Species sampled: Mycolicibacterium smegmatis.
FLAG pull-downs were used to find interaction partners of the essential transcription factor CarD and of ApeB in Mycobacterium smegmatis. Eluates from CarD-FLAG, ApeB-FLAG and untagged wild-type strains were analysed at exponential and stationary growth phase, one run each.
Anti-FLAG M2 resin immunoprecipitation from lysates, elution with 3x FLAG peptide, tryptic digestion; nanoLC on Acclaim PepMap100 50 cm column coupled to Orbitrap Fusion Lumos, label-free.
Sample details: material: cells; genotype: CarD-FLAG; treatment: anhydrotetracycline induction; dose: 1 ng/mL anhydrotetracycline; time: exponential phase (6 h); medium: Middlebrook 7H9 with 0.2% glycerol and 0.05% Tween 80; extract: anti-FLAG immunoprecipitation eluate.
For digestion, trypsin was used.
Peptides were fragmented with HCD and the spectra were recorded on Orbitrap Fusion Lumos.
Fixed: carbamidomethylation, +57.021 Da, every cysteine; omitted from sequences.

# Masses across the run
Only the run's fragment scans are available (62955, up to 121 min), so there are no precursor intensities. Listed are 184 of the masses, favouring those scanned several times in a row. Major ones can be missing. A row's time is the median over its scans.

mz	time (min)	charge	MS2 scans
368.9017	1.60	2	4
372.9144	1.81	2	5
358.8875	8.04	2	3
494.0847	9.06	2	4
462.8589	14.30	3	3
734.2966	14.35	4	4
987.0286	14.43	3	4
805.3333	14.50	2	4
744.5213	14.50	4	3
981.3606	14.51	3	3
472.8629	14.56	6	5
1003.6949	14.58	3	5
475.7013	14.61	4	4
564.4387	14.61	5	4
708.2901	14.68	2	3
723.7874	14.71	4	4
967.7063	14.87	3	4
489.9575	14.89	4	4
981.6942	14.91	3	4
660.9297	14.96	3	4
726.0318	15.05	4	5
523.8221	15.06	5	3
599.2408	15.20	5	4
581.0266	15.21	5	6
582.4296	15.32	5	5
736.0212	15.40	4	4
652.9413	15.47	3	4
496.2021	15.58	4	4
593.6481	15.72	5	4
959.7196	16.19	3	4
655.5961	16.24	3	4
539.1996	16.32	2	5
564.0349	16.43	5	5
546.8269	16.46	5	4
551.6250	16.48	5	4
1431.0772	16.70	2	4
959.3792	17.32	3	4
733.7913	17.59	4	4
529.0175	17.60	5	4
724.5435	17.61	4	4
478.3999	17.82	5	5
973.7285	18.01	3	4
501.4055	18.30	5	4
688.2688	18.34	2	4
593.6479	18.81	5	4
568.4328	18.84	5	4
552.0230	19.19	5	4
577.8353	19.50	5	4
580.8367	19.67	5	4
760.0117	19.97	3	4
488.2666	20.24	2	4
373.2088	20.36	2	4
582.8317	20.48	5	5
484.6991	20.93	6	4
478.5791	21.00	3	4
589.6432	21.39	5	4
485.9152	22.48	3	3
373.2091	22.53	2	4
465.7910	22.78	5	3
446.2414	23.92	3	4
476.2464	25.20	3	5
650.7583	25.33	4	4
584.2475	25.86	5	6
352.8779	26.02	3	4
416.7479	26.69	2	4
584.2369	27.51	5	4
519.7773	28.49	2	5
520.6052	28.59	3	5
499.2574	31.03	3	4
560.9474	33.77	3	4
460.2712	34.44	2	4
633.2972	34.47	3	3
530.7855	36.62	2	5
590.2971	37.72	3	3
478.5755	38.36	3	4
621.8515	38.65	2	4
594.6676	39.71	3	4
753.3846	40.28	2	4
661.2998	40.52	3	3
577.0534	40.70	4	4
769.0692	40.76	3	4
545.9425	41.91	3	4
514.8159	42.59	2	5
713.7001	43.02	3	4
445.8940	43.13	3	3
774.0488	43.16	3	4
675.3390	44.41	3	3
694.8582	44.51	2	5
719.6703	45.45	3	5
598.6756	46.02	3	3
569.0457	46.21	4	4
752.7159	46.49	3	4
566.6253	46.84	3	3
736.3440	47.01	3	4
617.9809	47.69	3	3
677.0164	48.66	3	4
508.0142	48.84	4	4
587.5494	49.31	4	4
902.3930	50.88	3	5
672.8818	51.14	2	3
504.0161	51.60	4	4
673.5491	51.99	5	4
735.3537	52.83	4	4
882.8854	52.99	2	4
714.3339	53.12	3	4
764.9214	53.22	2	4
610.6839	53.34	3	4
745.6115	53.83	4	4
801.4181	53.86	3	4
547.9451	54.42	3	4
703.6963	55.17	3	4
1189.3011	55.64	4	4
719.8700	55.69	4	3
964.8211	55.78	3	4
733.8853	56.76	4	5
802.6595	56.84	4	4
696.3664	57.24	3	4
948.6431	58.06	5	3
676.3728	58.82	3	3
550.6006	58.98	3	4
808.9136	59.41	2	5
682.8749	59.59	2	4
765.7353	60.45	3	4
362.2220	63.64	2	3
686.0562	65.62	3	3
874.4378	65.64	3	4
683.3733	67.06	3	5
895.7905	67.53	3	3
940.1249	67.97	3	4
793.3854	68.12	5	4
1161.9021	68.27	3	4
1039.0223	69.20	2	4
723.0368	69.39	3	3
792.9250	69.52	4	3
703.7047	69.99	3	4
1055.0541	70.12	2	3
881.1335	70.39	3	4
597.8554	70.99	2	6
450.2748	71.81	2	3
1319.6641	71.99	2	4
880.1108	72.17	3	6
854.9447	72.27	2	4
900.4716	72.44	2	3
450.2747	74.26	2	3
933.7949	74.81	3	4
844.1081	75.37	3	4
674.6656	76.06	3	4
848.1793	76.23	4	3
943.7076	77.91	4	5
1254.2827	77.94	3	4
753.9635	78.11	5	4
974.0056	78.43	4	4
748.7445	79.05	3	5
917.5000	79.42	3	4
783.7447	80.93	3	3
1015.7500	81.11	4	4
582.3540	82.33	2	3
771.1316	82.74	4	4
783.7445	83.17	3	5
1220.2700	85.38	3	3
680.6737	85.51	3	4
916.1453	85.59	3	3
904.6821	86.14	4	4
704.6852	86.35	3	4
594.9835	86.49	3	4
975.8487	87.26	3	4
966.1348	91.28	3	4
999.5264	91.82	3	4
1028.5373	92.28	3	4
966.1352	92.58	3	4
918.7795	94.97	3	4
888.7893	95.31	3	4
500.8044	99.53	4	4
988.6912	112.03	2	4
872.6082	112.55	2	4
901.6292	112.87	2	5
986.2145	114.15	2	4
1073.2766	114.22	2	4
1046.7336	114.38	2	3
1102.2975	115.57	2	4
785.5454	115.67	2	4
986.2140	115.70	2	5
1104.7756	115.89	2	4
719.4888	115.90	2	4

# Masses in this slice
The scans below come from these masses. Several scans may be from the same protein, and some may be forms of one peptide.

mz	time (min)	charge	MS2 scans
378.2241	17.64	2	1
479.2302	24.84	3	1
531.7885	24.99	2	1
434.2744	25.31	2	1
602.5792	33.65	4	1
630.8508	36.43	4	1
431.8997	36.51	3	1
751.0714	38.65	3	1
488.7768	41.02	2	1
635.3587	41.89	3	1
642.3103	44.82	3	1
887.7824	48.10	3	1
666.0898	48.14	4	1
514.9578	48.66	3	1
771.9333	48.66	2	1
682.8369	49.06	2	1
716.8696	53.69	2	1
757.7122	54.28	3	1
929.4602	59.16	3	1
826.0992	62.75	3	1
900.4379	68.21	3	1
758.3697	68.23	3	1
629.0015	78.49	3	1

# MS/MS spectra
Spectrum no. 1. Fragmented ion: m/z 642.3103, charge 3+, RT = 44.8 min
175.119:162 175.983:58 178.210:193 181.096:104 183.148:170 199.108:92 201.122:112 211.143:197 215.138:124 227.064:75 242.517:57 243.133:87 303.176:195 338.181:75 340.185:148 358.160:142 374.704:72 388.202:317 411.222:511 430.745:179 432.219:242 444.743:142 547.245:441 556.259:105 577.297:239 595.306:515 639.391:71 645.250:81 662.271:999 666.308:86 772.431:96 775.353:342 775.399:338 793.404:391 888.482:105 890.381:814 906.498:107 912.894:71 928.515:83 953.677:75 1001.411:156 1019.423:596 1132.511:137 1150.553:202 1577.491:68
Top hit: PLEAPSPTLEDLDDEQR (prob. 99%)
Explained peaks:
ion	m/z
y1	175.119
internal PT-H2O	181.096
a2	183.148
internal PT	199.108
b2	211.143
internal TL	215.138
internal LE	243.133
y2	303.176
b3	340.185
internal LED	358.160
b4	411.222
y3	432.219
y4	547.245
internal PTLED	556.259
b6-H2O	577.297
b6	595.306
y5-NH3	645.250
y5	662.271
y6	775.353
b8-H2O	775.399
b8	793.404
b9-H2O	888.482
y7	890.381
b9	906.498
y8-H2O	1001.411
y8	1019.423
y9	1132.511
b11	1150.553

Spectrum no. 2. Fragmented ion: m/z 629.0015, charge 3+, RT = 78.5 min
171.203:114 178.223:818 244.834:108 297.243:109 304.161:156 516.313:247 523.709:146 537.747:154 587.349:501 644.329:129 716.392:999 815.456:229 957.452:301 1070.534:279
Top hit: GKLDEELGDLVEAVLER (prob. 90%)
Explained peaks:
ion	m/z
y2	304.161
y4	516.313
y5	587.349
y6	716.392
y7	815.456
b9	957.452
b10	1070.534

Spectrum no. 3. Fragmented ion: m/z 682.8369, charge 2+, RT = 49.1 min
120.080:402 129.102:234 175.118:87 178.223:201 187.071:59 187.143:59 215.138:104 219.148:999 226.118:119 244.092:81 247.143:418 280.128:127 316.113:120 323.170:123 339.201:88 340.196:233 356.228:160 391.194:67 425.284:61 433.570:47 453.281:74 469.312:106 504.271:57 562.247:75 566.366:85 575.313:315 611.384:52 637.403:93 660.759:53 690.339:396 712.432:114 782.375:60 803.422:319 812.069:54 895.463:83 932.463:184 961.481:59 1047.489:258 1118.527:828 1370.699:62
Top hit: FVADEIDALTDR (prob. 99%)
Explained peaks:
ion	m/z
imm(F)	120.080
y1	175.118
internal AD	187.071
internal LT-CO	187.143
internal LT	215.138
a2	219.148
b2	247.143
internal ADE	316.113
y3	391.194
y4	504.271
b5	562.247
y5	575.313
y6	690.339
y7	803.422
y8	932.463
y9	1047.489
y10	1118.527

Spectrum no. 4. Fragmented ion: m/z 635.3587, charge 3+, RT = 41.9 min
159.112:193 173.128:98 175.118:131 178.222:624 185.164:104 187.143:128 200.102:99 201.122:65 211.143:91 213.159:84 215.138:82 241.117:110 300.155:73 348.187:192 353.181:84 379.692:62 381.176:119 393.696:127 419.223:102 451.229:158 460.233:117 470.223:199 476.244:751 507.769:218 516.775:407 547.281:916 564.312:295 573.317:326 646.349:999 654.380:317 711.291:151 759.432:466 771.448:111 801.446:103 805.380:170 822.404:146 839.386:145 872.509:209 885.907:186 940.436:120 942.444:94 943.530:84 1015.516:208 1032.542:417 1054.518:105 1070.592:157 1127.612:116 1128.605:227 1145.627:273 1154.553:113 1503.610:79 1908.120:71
Top hit: QAVLHEGSPLLIVAGAGSGK (prob. 99%)
Explained peaks:
ion	m/z
internal VL-CO	185.164
b2	200.102
internal PL	211.143
internal VL	213.159
y4	348.187
y5	419.223
b9-H2O++	451.229
b9++	460.233
y6	476.244
b10-H2O++	507.769
b10++	516.775
y7	547.281
b11-H2O++	564.312
b11++	573.317
y8	646.349
y9	759.432
b8-NH3	805.380
b8	822.404
y10	872.509
b10-NH3	1015.516
b10	1032.542
b11-H2O	1127.612
b11-NH3	1128.605
b11	1145.627

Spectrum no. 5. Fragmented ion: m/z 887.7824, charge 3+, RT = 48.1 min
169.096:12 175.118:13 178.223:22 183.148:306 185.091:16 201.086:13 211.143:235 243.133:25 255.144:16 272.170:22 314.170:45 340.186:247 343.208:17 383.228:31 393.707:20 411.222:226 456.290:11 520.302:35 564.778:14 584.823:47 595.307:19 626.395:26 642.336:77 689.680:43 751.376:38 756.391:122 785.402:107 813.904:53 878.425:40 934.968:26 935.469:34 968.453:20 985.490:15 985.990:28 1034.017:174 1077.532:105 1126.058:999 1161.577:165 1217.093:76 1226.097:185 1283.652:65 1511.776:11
Relative to scan 1, this peptide measures about 736.42 Da heavier. Recurring here: scan 1's b2, b3, b4, b6 and y1. Shifted by that mass: that scan's y6 to 1511.776 (y13 here).
Top hit: PLEAPSPTLEDLDDEQREAVLAPR (prob. 99%)
Explained peaks:
ion	m/z
internal AP	169.096
y1	175.118
a2	183.148
internal PS	185.091
internal EA	201.086
b2	211.143
internal LE	243.133
y2-NH3	255.144
y2	272.170
internal LEA	314.170
b3	340.186
y3	343.208
a4	383.228
b4	411.222
y4	456.290
y9++	520.302
y10++	584.823
b6	595.307
y6	626.395
y11++	642.336
y13++	756.391
y14++	813.904
y15++	878.425
y16++	934.968
y16++ isotope	935.469
y17++	985.490
y17++ isotope	985.990
y18++	1034.017
y19++	1077.532
y20++	1126.058
y21++	1161.577
y22-H2O++	1217.093
y22++	1226.097
y13	1511.776

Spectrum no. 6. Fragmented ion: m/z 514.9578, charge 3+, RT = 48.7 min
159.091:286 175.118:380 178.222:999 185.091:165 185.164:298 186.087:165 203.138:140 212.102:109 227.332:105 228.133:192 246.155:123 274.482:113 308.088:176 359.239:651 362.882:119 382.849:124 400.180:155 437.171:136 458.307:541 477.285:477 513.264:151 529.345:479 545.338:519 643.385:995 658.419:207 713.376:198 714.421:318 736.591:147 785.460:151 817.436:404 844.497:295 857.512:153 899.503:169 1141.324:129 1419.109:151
Top hit: STQTILNAANAVIAR (prob. 99%)
Explained peaks:
ion	m/z
y1	175.118
internal NA	186.087
internal LN	228.133
y2	246.155
y3	359.239
b4-H2O	400.180
y4	458.307
b5-H2O	513.264
y5	529.345
y6	643.385
y7	714.421
y8	785.460
y9	899.503

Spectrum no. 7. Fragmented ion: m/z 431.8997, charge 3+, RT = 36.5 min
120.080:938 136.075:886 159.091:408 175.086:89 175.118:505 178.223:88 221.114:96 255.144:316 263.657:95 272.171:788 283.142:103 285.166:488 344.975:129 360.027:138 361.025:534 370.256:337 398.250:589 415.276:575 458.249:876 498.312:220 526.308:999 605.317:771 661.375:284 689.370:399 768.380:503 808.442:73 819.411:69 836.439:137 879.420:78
Top hit: RQLQYFWPR (prob. 99%)
Explained peaks:
ion	m/z
imm(F)	120.080
imm(Y)	136.075
imm(W)	159.091
y1	175.118
y3-NH3++	221.114
y2-NH3	255.144
b4++	263.657
y2	272.171
b2	285.166
a3	370.256
b3	398.250
y3	458.249
a4	498.312
b4	526.308
y4	605.317
a5	661.375
b5	689.370
y5	768.380
a6	808.442
b6-NH3	819.411
b6	836.439

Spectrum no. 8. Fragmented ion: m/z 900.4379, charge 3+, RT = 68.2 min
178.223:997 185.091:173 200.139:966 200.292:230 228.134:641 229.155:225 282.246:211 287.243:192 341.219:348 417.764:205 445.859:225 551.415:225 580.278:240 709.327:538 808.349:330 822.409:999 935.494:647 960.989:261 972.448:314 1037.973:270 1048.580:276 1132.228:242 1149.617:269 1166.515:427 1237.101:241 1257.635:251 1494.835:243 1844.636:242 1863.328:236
Top hit: NIEDFERDFPDATTILLEQNYR (prob. 90%)
Explained peaks:
ion	m/z
a2	200.139
b2	228.134
y4	580.278
y5	709.327
y6	822.409
y7	935.494
y8	1048.580
y9	1149.617
b9	1166.515

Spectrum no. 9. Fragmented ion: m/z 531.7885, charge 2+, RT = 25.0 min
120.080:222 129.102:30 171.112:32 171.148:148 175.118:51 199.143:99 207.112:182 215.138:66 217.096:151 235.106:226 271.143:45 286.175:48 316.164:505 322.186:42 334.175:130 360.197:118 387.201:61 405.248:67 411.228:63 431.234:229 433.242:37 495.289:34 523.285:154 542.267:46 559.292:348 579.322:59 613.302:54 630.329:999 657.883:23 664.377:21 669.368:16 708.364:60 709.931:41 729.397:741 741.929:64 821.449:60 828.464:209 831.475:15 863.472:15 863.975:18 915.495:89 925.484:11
Top hit: FSVVAQAANR (prob. 99%)
Explained peaks:
ion	m/z
imm(F)	120.080
internal VA	171.112
internal VV-CO	171.148
y1	175.118
internal VV	199.143
a2	207.112
b2-H2O	217.096
b2	235.106
internal SVV	286.175
b3-H2O	316.164
b3	334.175
y3	360.197
a4	405.248
y4	431.234
b4	433.242
y5-NH3	542.267
y5	559.292
y6-NH3	613.302
y6	630.329
y7	729.397
y8	828.464
y9	915.495

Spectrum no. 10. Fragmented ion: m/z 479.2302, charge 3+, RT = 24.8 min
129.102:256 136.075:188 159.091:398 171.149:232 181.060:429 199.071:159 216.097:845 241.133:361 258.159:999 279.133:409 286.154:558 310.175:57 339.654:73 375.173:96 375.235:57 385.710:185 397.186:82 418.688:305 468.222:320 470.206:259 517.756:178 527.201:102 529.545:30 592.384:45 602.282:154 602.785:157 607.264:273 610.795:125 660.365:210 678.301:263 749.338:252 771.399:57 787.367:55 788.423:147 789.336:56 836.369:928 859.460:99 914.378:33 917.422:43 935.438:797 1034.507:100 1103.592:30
Top hit: (-17.03)-QFELTMSPDLSGK (prob. 75%)
Explained peaks:
ion	m/z
y1-H2O	129.102
y9++	468.222
b5	602.282
b8	917.422
y9	935.438
Looks chimeric with: VAQGDLTVR (2+, m/z 479.77): y3 375.235, y6 660.365, y7 788.423, y8 859.460

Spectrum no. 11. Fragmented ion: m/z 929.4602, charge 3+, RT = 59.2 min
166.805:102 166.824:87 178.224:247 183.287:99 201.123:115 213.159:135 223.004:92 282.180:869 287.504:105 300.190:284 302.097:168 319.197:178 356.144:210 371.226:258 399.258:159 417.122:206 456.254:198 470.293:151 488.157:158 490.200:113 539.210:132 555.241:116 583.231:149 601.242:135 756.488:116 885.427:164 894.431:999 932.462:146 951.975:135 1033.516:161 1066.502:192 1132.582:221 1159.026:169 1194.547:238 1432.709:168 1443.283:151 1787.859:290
Top hit: VSLVADADDIPEEGSGVVTMMTLHTAK (prob. 90%)
Explained peaks:
ion	m/z
y2-NH3	201.123
internal LV	213.159
b3-H2O	282.180
b3	300.190
internal DAD	302.097
y3	319.197
internal PEE	356.144
internal SLVA	371.226
b4	399.258
internal DADD	417.122
y4	456.254
b5	470.293
y17-H2O++	885.427
y17++	894.431
y8	932.462
y9	1033.516
y10	1132.582
y22++	1159.026
y23++	1194.547
y14	1432.709
y17	1787.859

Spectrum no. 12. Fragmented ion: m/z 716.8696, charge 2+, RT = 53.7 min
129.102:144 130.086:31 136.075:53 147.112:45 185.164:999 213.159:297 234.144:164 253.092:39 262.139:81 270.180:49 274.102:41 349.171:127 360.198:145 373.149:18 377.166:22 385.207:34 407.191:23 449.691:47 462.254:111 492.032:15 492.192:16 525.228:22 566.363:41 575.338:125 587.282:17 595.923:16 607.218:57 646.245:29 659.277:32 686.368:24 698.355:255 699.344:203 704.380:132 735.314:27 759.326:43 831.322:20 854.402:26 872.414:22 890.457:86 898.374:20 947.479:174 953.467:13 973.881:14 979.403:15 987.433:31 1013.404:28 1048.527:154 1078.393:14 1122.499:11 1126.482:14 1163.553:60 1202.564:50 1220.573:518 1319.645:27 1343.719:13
Top hit: LVGDTGWELLDSK (prob. 99%)
Explained peaks:
ion	m/z
y1-H2O	129.102
y1-NH3	130.086
y1	147.112
a2	185.164
b2	213.159
y2	234.144
b3	270.180
internal GDT	274.102
y3	349.171
internal GWE	373.149
b4	385.207
y4	462.254
y5	575.338
y6-H2O	686.368
y6	704.380
y7	890.457
y8	947.479
b9-H2O	953.467
y9	1048.527
y10	1163.553
y11-H2O	1202.564
y11	1220.573
y12	1319.645

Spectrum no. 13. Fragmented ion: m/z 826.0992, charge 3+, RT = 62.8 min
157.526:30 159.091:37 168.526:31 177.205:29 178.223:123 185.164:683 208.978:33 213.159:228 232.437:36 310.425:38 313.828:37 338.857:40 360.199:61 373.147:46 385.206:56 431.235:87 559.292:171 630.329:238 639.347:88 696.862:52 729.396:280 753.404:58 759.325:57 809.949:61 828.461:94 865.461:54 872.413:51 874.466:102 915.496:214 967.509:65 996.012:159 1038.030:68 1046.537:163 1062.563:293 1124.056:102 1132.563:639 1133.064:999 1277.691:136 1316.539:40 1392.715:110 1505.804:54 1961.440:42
Compared with scan 12, this peptide measures about 1043.55 Da heavier. Recurring here: that scan's b2 and b4. Moved by the same mass: scan 12's y2 to 1277.691 (y12 here), y3 to 1392.715 (y13 here), y4 to 1505.804 (y14 here).
Top hit: LVGDTGWELLDSKFSVVAQAANR (prob. 99%)
Explained peaks:
ion	m/z
imm(W)	159.091
a2	185.164
b2	213.159
y3	360.199
internal GWE	373.147
b4	385.206
y4	431.235
y5	559.292
y6	630.329
y12++	639.347
y13++	696.862
y7	729.396
y14++	753.404
y15++	809.949
y8	828.461
y9	915.496
y17++	967.509
y18++	996.012
y19-NH3++	1038.030
y19++	1046.537
y10	1062.563
y21-NH3++	1124.056
y21++	1132.563
y21++ isotope	1133.064
y12	1277.691
y13	1392.715
y14	1505.804

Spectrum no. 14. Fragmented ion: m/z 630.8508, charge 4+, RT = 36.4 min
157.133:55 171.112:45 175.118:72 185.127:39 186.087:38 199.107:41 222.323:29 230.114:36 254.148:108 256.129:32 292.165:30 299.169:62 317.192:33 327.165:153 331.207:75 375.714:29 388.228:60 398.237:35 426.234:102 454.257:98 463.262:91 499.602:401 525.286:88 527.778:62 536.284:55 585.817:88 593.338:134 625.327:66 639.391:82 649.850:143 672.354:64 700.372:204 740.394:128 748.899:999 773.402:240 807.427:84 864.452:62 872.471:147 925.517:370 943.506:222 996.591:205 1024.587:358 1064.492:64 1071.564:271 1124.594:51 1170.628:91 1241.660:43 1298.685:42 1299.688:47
Top hit: LRALGQQTGVPTGAVQAVTFHAAAR (prob. 99%)
Explained peaks:
ion	m/z
internal AL-CO	157.133
internal LG	171.112
y1	175.118
internal AL	185.127
internal GQ	186.087
internal PT	199.107
internal QT	230.114
internal GVP	254.148
internal PTG	256.129
internal LGQ	299.169
y3	317.192
internal PTGA	327.165
b7-NH3++	375.714
y4	388.228
internal VQAV	398.237
b8-NH3++	426.234
b9-H2O++	454.257
b9++	463.262
y15+++	499.602
y5	525.286
y10-NH3++	527.778
y10++	536.284
y11++	585.817
b6	639.391
y13++	649.850
y6	672.354
y14++	700.372
y15++	748.899
y7	773.402
y8	872.471
b9	925.517
y9	943.506
a10	996.591
b10	1024.587
y10	1071.564
y11	1170.628
y12	1241.660
y13	1298.685
y13 isotope	1299.688

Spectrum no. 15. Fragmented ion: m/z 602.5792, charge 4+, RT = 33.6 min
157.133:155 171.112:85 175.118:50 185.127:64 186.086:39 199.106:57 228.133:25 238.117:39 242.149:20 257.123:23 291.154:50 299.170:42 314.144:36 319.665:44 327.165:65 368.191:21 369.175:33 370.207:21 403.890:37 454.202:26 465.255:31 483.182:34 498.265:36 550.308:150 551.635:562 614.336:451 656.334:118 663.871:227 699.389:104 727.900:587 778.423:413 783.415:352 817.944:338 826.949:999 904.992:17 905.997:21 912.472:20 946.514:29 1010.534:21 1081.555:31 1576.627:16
Top hit: ALGQQTGVPTGAVQAVTFHAAARR (prob. 99%)
Explained peaks:
ion	m/z
a2	157.133
internal LG	171.112
y1	175.118
b2	185.127
internal GQ	186.086
internal PT	199.106
internal VQ	228.133
b3	242.149
internal QQ	257.123
internal LGQ	299.170
internal GQQ	314.144
internal PTGA	327.165
b4	370.207
y8++	465.255
b5	498.265
y10++	550.308
y16+++	551.635
y11++	614.336
b7	656.334
y12++	663.871
y13++	699.389
y14++	727.900
y15++	778.423
y16-H2O++	817.944
y16++	826.949
y18++	904.992
y8-NH3	912.472
y19-H2O++	946.514
b12	1081.555

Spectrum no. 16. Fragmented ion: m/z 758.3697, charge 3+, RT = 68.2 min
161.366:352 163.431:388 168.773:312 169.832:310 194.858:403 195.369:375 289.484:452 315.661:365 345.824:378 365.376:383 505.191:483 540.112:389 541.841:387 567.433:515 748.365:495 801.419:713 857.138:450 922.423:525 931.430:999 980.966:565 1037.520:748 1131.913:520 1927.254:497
Top hit: unassigned

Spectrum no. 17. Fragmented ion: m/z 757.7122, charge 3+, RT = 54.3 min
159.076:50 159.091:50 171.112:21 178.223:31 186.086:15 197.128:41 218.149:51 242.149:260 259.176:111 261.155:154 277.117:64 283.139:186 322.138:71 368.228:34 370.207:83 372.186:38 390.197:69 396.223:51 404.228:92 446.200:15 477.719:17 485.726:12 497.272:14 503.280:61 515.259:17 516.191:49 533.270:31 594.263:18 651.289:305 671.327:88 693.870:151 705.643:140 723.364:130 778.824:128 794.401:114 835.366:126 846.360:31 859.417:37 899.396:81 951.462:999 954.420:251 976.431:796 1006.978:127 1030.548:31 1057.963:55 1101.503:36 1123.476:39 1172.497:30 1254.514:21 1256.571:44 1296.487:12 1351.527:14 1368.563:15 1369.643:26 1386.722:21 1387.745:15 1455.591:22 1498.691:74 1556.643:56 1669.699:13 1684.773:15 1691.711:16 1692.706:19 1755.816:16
Top hit: AGLQPSTDDVRDLAGEIEWAK (prob. 90%)
Explained peaks:
ion	m/z
imm(W)	159.091
y2	218.149
b3	242.149
b4	370.207
internal GLQP	396.223
y3	404.228
y4-H2O	515.259
internal PSTDD	516.191
y4	533.270
y12++	693.870
y15++	859.417
y17++	951.462
y18-NH3++	1006.978
y12	1386.722
Looks chimeric with: SAYPGQITSNM(+15.99)FCAGYLEGGK (3+, m/z 756.34): b2 159.076, y3 261.155, b3 322.138, y4 390.197, y5 503.280, y7 723.364, y8 794.401, y10 1101.503

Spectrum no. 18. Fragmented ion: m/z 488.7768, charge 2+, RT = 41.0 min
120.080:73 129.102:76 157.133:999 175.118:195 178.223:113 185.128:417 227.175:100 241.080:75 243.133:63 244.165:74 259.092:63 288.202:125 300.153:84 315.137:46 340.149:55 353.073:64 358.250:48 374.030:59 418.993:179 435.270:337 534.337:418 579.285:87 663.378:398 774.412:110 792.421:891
Top hit: ALEEVFIR (prob. 99%)
Explained peaks:
ion	m/z
imm(F)	120.080
a2	157.133
y1	175.118
b2	185.128
internal EE-H2O	241.080
internal LE	243.133
internal EE	259.092
y2	288.202
y3	435.270
y4	534.337
y5	663.378
y6-H2O	774.412
y6	792.421

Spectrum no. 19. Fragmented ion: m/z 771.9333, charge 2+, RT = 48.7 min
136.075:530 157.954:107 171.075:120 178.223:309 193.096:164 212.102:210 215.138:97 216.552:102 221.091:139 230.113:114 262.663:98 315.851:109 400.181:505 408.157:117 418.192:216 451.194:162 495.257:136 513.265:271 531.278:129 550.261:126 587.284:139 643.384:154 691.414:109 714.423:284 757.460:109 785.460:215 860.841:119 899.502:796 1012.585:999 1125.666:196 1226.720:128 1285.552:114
Same neutral mass as scan 6, at another charge and at about the same time. Shared peaks include that scan's y6, y7, y8 and y9.
Top hit: STQTILNAANAVIAR (prob. 99%)
Explained peaks:
ion	m/z
b2-H2O	171.075
internal TQ-H2O	212.102
internal TI	215.138
internal TQ	230.113
b4-H2O	400.181
b4	418.192
b5-H2O	513.265
b5	531.278
y6	643.384
y7	714.423
y8	785.460
y9	899.502
y10	1012.585
y11	1125.666
y12	1226.720

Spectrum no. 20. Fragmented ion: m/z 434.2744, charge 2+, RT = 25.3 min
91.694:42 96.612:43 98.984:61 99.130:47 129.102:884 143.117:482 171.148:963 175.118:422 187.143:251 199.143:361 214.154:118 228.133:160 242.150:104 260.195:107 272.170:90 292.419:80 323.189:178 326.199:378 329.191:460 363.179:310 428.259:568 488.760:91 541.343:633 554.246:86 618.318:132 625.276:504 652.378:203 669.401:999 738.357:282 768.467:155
Top hit: VVQLVGPR (prob. 99%)
Explained peaks:
ion	m/z
a2	171.148
y1	175.118
b2	199.143
internal QL-CO	214.154
internal VQ	228.133
internal QL	242.150
y2	272.170
y3	329.191
y4	428.259
y5	541.343
y6-NH3	652.378
y6	669.401
y7	768.467

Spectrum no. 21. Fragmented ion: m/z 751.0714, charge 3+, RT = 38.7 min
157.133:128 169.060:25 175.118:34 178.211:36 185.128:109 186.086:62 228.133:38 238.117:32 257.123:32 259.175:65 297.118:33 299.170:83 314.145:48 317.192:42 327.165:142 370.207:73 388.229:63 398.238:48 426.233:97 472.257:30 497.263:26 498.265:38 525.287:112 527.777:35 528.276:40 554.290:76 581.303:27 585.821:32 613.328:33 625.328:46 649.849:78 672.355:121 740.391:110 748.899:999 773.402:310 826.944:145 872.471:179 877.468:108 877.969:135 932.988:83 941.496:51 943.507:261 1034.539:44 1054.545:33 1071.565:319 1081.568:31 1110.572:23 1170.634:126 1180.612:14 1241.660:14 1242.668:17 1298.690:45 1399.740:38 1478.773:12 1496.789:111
Compared with scan 15, the neutral mass is about 156.10 Da lighter. The peaks in common include scan 15's b2, b4, b5, b12 and y1. Moved by the same mass, divided by the ion's charge: that scan's y10++ to 472.257 (y9++ here), y12++ to 585.821 (y11++ here), y14++ to 649.849 (y13++ here), y16++ to 748.899 (y15++ here), y18++ to 826.944 (y17++ here).
Top hit: ALGQQTGVPTGAVQAVTFHAAAR (prob. 99%)
Explained peaks:
ion	m/z
a2	157.133
y1	175.118
b2	185.128
internal GQ	186.086
internal VQ	228.133
internal QQ	257.123
internal LGQ	299.170
internal GQQ	314.145
y3	317.192
internal PTGA	327.165
b4	370.207
y4	388.229
internal VQAV	398.238
internal PTGAV	426.233
y9++	472.257
b5	498.265
y5	525.287
y10-NH3++	527.777
y10-NH3++ isotope	528.276
internal PTGAVQ	554.290
b6-H2O	581.303
y11++	585.821
y13++	649.849
y6	672.355
y15-NH3++	740.391
y15++	748.899
y7	773.402
y17++	826.944
y8	872.471
y18++	877.468
y18++ isotope	877.969
y19-NH3++	932.988
y19++	941.496
y9	943.507
y10-NH3	1054.545
y10	1071.565
b12	1081.568
y11	1170.634
y12	1241.660
y12 isotope	1242.668
y13	1298.690
y14	1399.740
y15	1496.789

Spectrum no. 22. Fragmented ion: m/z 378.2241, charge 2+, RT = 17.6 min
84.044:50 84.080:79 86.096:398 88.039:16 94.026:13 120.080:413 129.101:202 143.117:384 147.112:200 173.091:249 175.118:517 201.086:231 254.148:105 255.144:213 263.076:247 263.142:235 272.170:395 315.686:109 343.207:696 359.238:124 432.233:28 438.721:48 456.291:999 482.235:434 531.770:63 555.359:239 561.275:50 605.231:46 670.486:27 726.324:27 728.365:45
Compared with scan 5, this peptide measures about 1905.89 Da lighter. Shared peaks include scan 5's y1, y2, y3 and y4.
Top hit: EAVLAPR (prob. 85%)
Explained peaks:
ion	m/z
imm(E-H2O)	84.044
imm(L/I)	86.096
a2	173.091
y1	175.118
b2	201.086
y2-NH3	255.144
y2	272.170
y3	343.207
y4	456.291
y5	555.359

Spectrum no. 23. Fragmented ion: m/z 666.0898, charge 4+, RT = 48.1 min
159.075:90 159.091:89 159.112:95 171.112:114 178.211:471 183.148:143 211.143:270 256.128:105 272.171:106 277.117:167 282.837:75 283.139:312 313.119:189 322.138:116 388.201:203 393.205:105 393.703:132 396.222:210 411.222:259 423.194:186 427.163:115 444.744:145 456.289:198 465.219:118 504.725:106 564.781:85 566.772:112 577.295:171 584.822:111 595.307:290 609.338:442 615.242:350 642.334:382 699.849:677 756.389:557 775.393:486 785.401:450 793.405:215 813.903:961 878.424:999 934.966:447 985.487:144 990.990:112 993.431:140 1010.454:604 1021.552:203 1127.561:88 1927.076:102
Same neutral mass as scan 5, at another charge and at about the same time. The peaks in common include scan 5's y4, y10++, y11++, y13++, y14++, y15++, y16++ and y17++.
Top hit: PLEAPSPTLEDLDDEQREAVLAPR (prob. 99%)
Explained peaks:
ion	m/z
internal AV	171.112
a2	183.148
b2	211.143
internal APS	256.128
y2	272.171
b4	411.222
y4	456.289
b6-H2O	577.295
y10++	584.822
b6	595.307
y11++	642.334
y12++	699.849
y13++	756.389
b8-H2O	775.393
b8	793.405
y14++	813.903
y15++	878.424
y16++	934.966
y17++	985.487

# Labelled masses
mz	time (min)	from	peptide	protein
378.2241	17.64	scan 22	EAVLAPR	ATP-dependent DNA helicase UvrD2 (A0QTT0)
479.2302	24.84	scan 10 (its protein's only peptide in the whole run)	(-17.03)-QFELTMSPDLSGK (uncertain)	Membrane acyltransferase (I7G2Z7), if the peptide is right (rests on one peptide)
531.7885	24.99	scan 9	FSVVAQAANR	ATP-dependent DNA helicase UvrD2 (A0QTT0)
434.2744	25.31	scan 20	VVQLVGPR	pcrA
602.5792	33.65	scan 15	ALGQQTGVPTGAVQAVTFHAAARR	ATP-dependent DNA helicase UvrD2 (A0QTT0)
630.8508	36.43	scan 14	LRALGQQTGVPTGAVQAVTFHAAAR	ATP-dependent DNA helicase UvrD2 (A0QTT0)
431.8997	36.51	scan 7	RQLQYFWPR	ATP-dependent DNA helicase UvrD2 (A0QTT0)
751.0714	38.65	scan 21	ALGQQTGVPTGAVQAVTFHAAAR	ATP-dependent DNA helicase UvrD2 (A0QTT0)
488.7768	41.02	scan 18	ALEEVFIR	pcrA
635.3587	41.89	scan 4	QAVLHEGSPLLIVAGAGSGK	pcrA
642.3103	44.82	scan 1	PLEAPSPTLEDLDDEQR	ATP-dependent DNA helicase UvrD2 (A0QTT0)
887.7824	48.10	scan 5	PLEAPSPTLEDLDDEQREAVLAPR	ATP-dependent DNA helicase UvrD2 (A0QTT0)
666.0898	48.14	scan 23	PLEAPSPTLEDLDDEQREAVLAPR	ATP-dependent DNA helicase UvrD2 (A0QTT0)
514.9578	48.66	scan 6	STQTILNAANAVIAR	pcrA
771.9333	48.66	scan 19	STQTILNAANAVIAR	pcrA
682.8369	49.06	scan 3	FVADEIDALTDR	pcrA
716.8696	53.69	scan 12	LVGDTGWELLDSK	ATP-dependent DNA helicase UvrD2 (A0QTT0)
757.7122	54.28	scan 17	AGLQPSTDDVRDLAGEIEWAK	ATP-dependent DNA helicase UvrD2 (A0QTT0)
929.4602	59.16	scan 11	VSLVADADDIPEEGSGVVTMMTLHTAK	pcrA
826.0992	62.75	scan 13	LVGDTGWELLDSKFSVVAQAANR	ATP-dependent DNA helicase UvrD2 (A0QTT0)
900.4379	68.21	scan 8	NIEDFERDFPDATTILLEQNYR	pcrA
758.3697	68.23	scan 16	unassigned	-
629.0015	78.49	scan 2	GKLDEELGDLVEAVLER	pcrA

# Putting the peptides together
- Scans 1, 5, 7, 9, 12, 13, 14, 15, 17, 21, 22 and 23: 11 peptides of ATP-dependent DNA helicase UvrD2 (MSMEG_1952, A0QTT0). These scans cover residues 12-35 and 87-164 of its 716 residues.
- Scans 2, 3, 4, 6, 8, 11, 18, 19 and 20: 8 peptides of ATP-dependent DNA helicase (pcrA, A0R3N3). These scans cover residues 26-45, 84-91, 287-323, 356-367, 387-394, 497-513 and 580-606 of its 783 residues.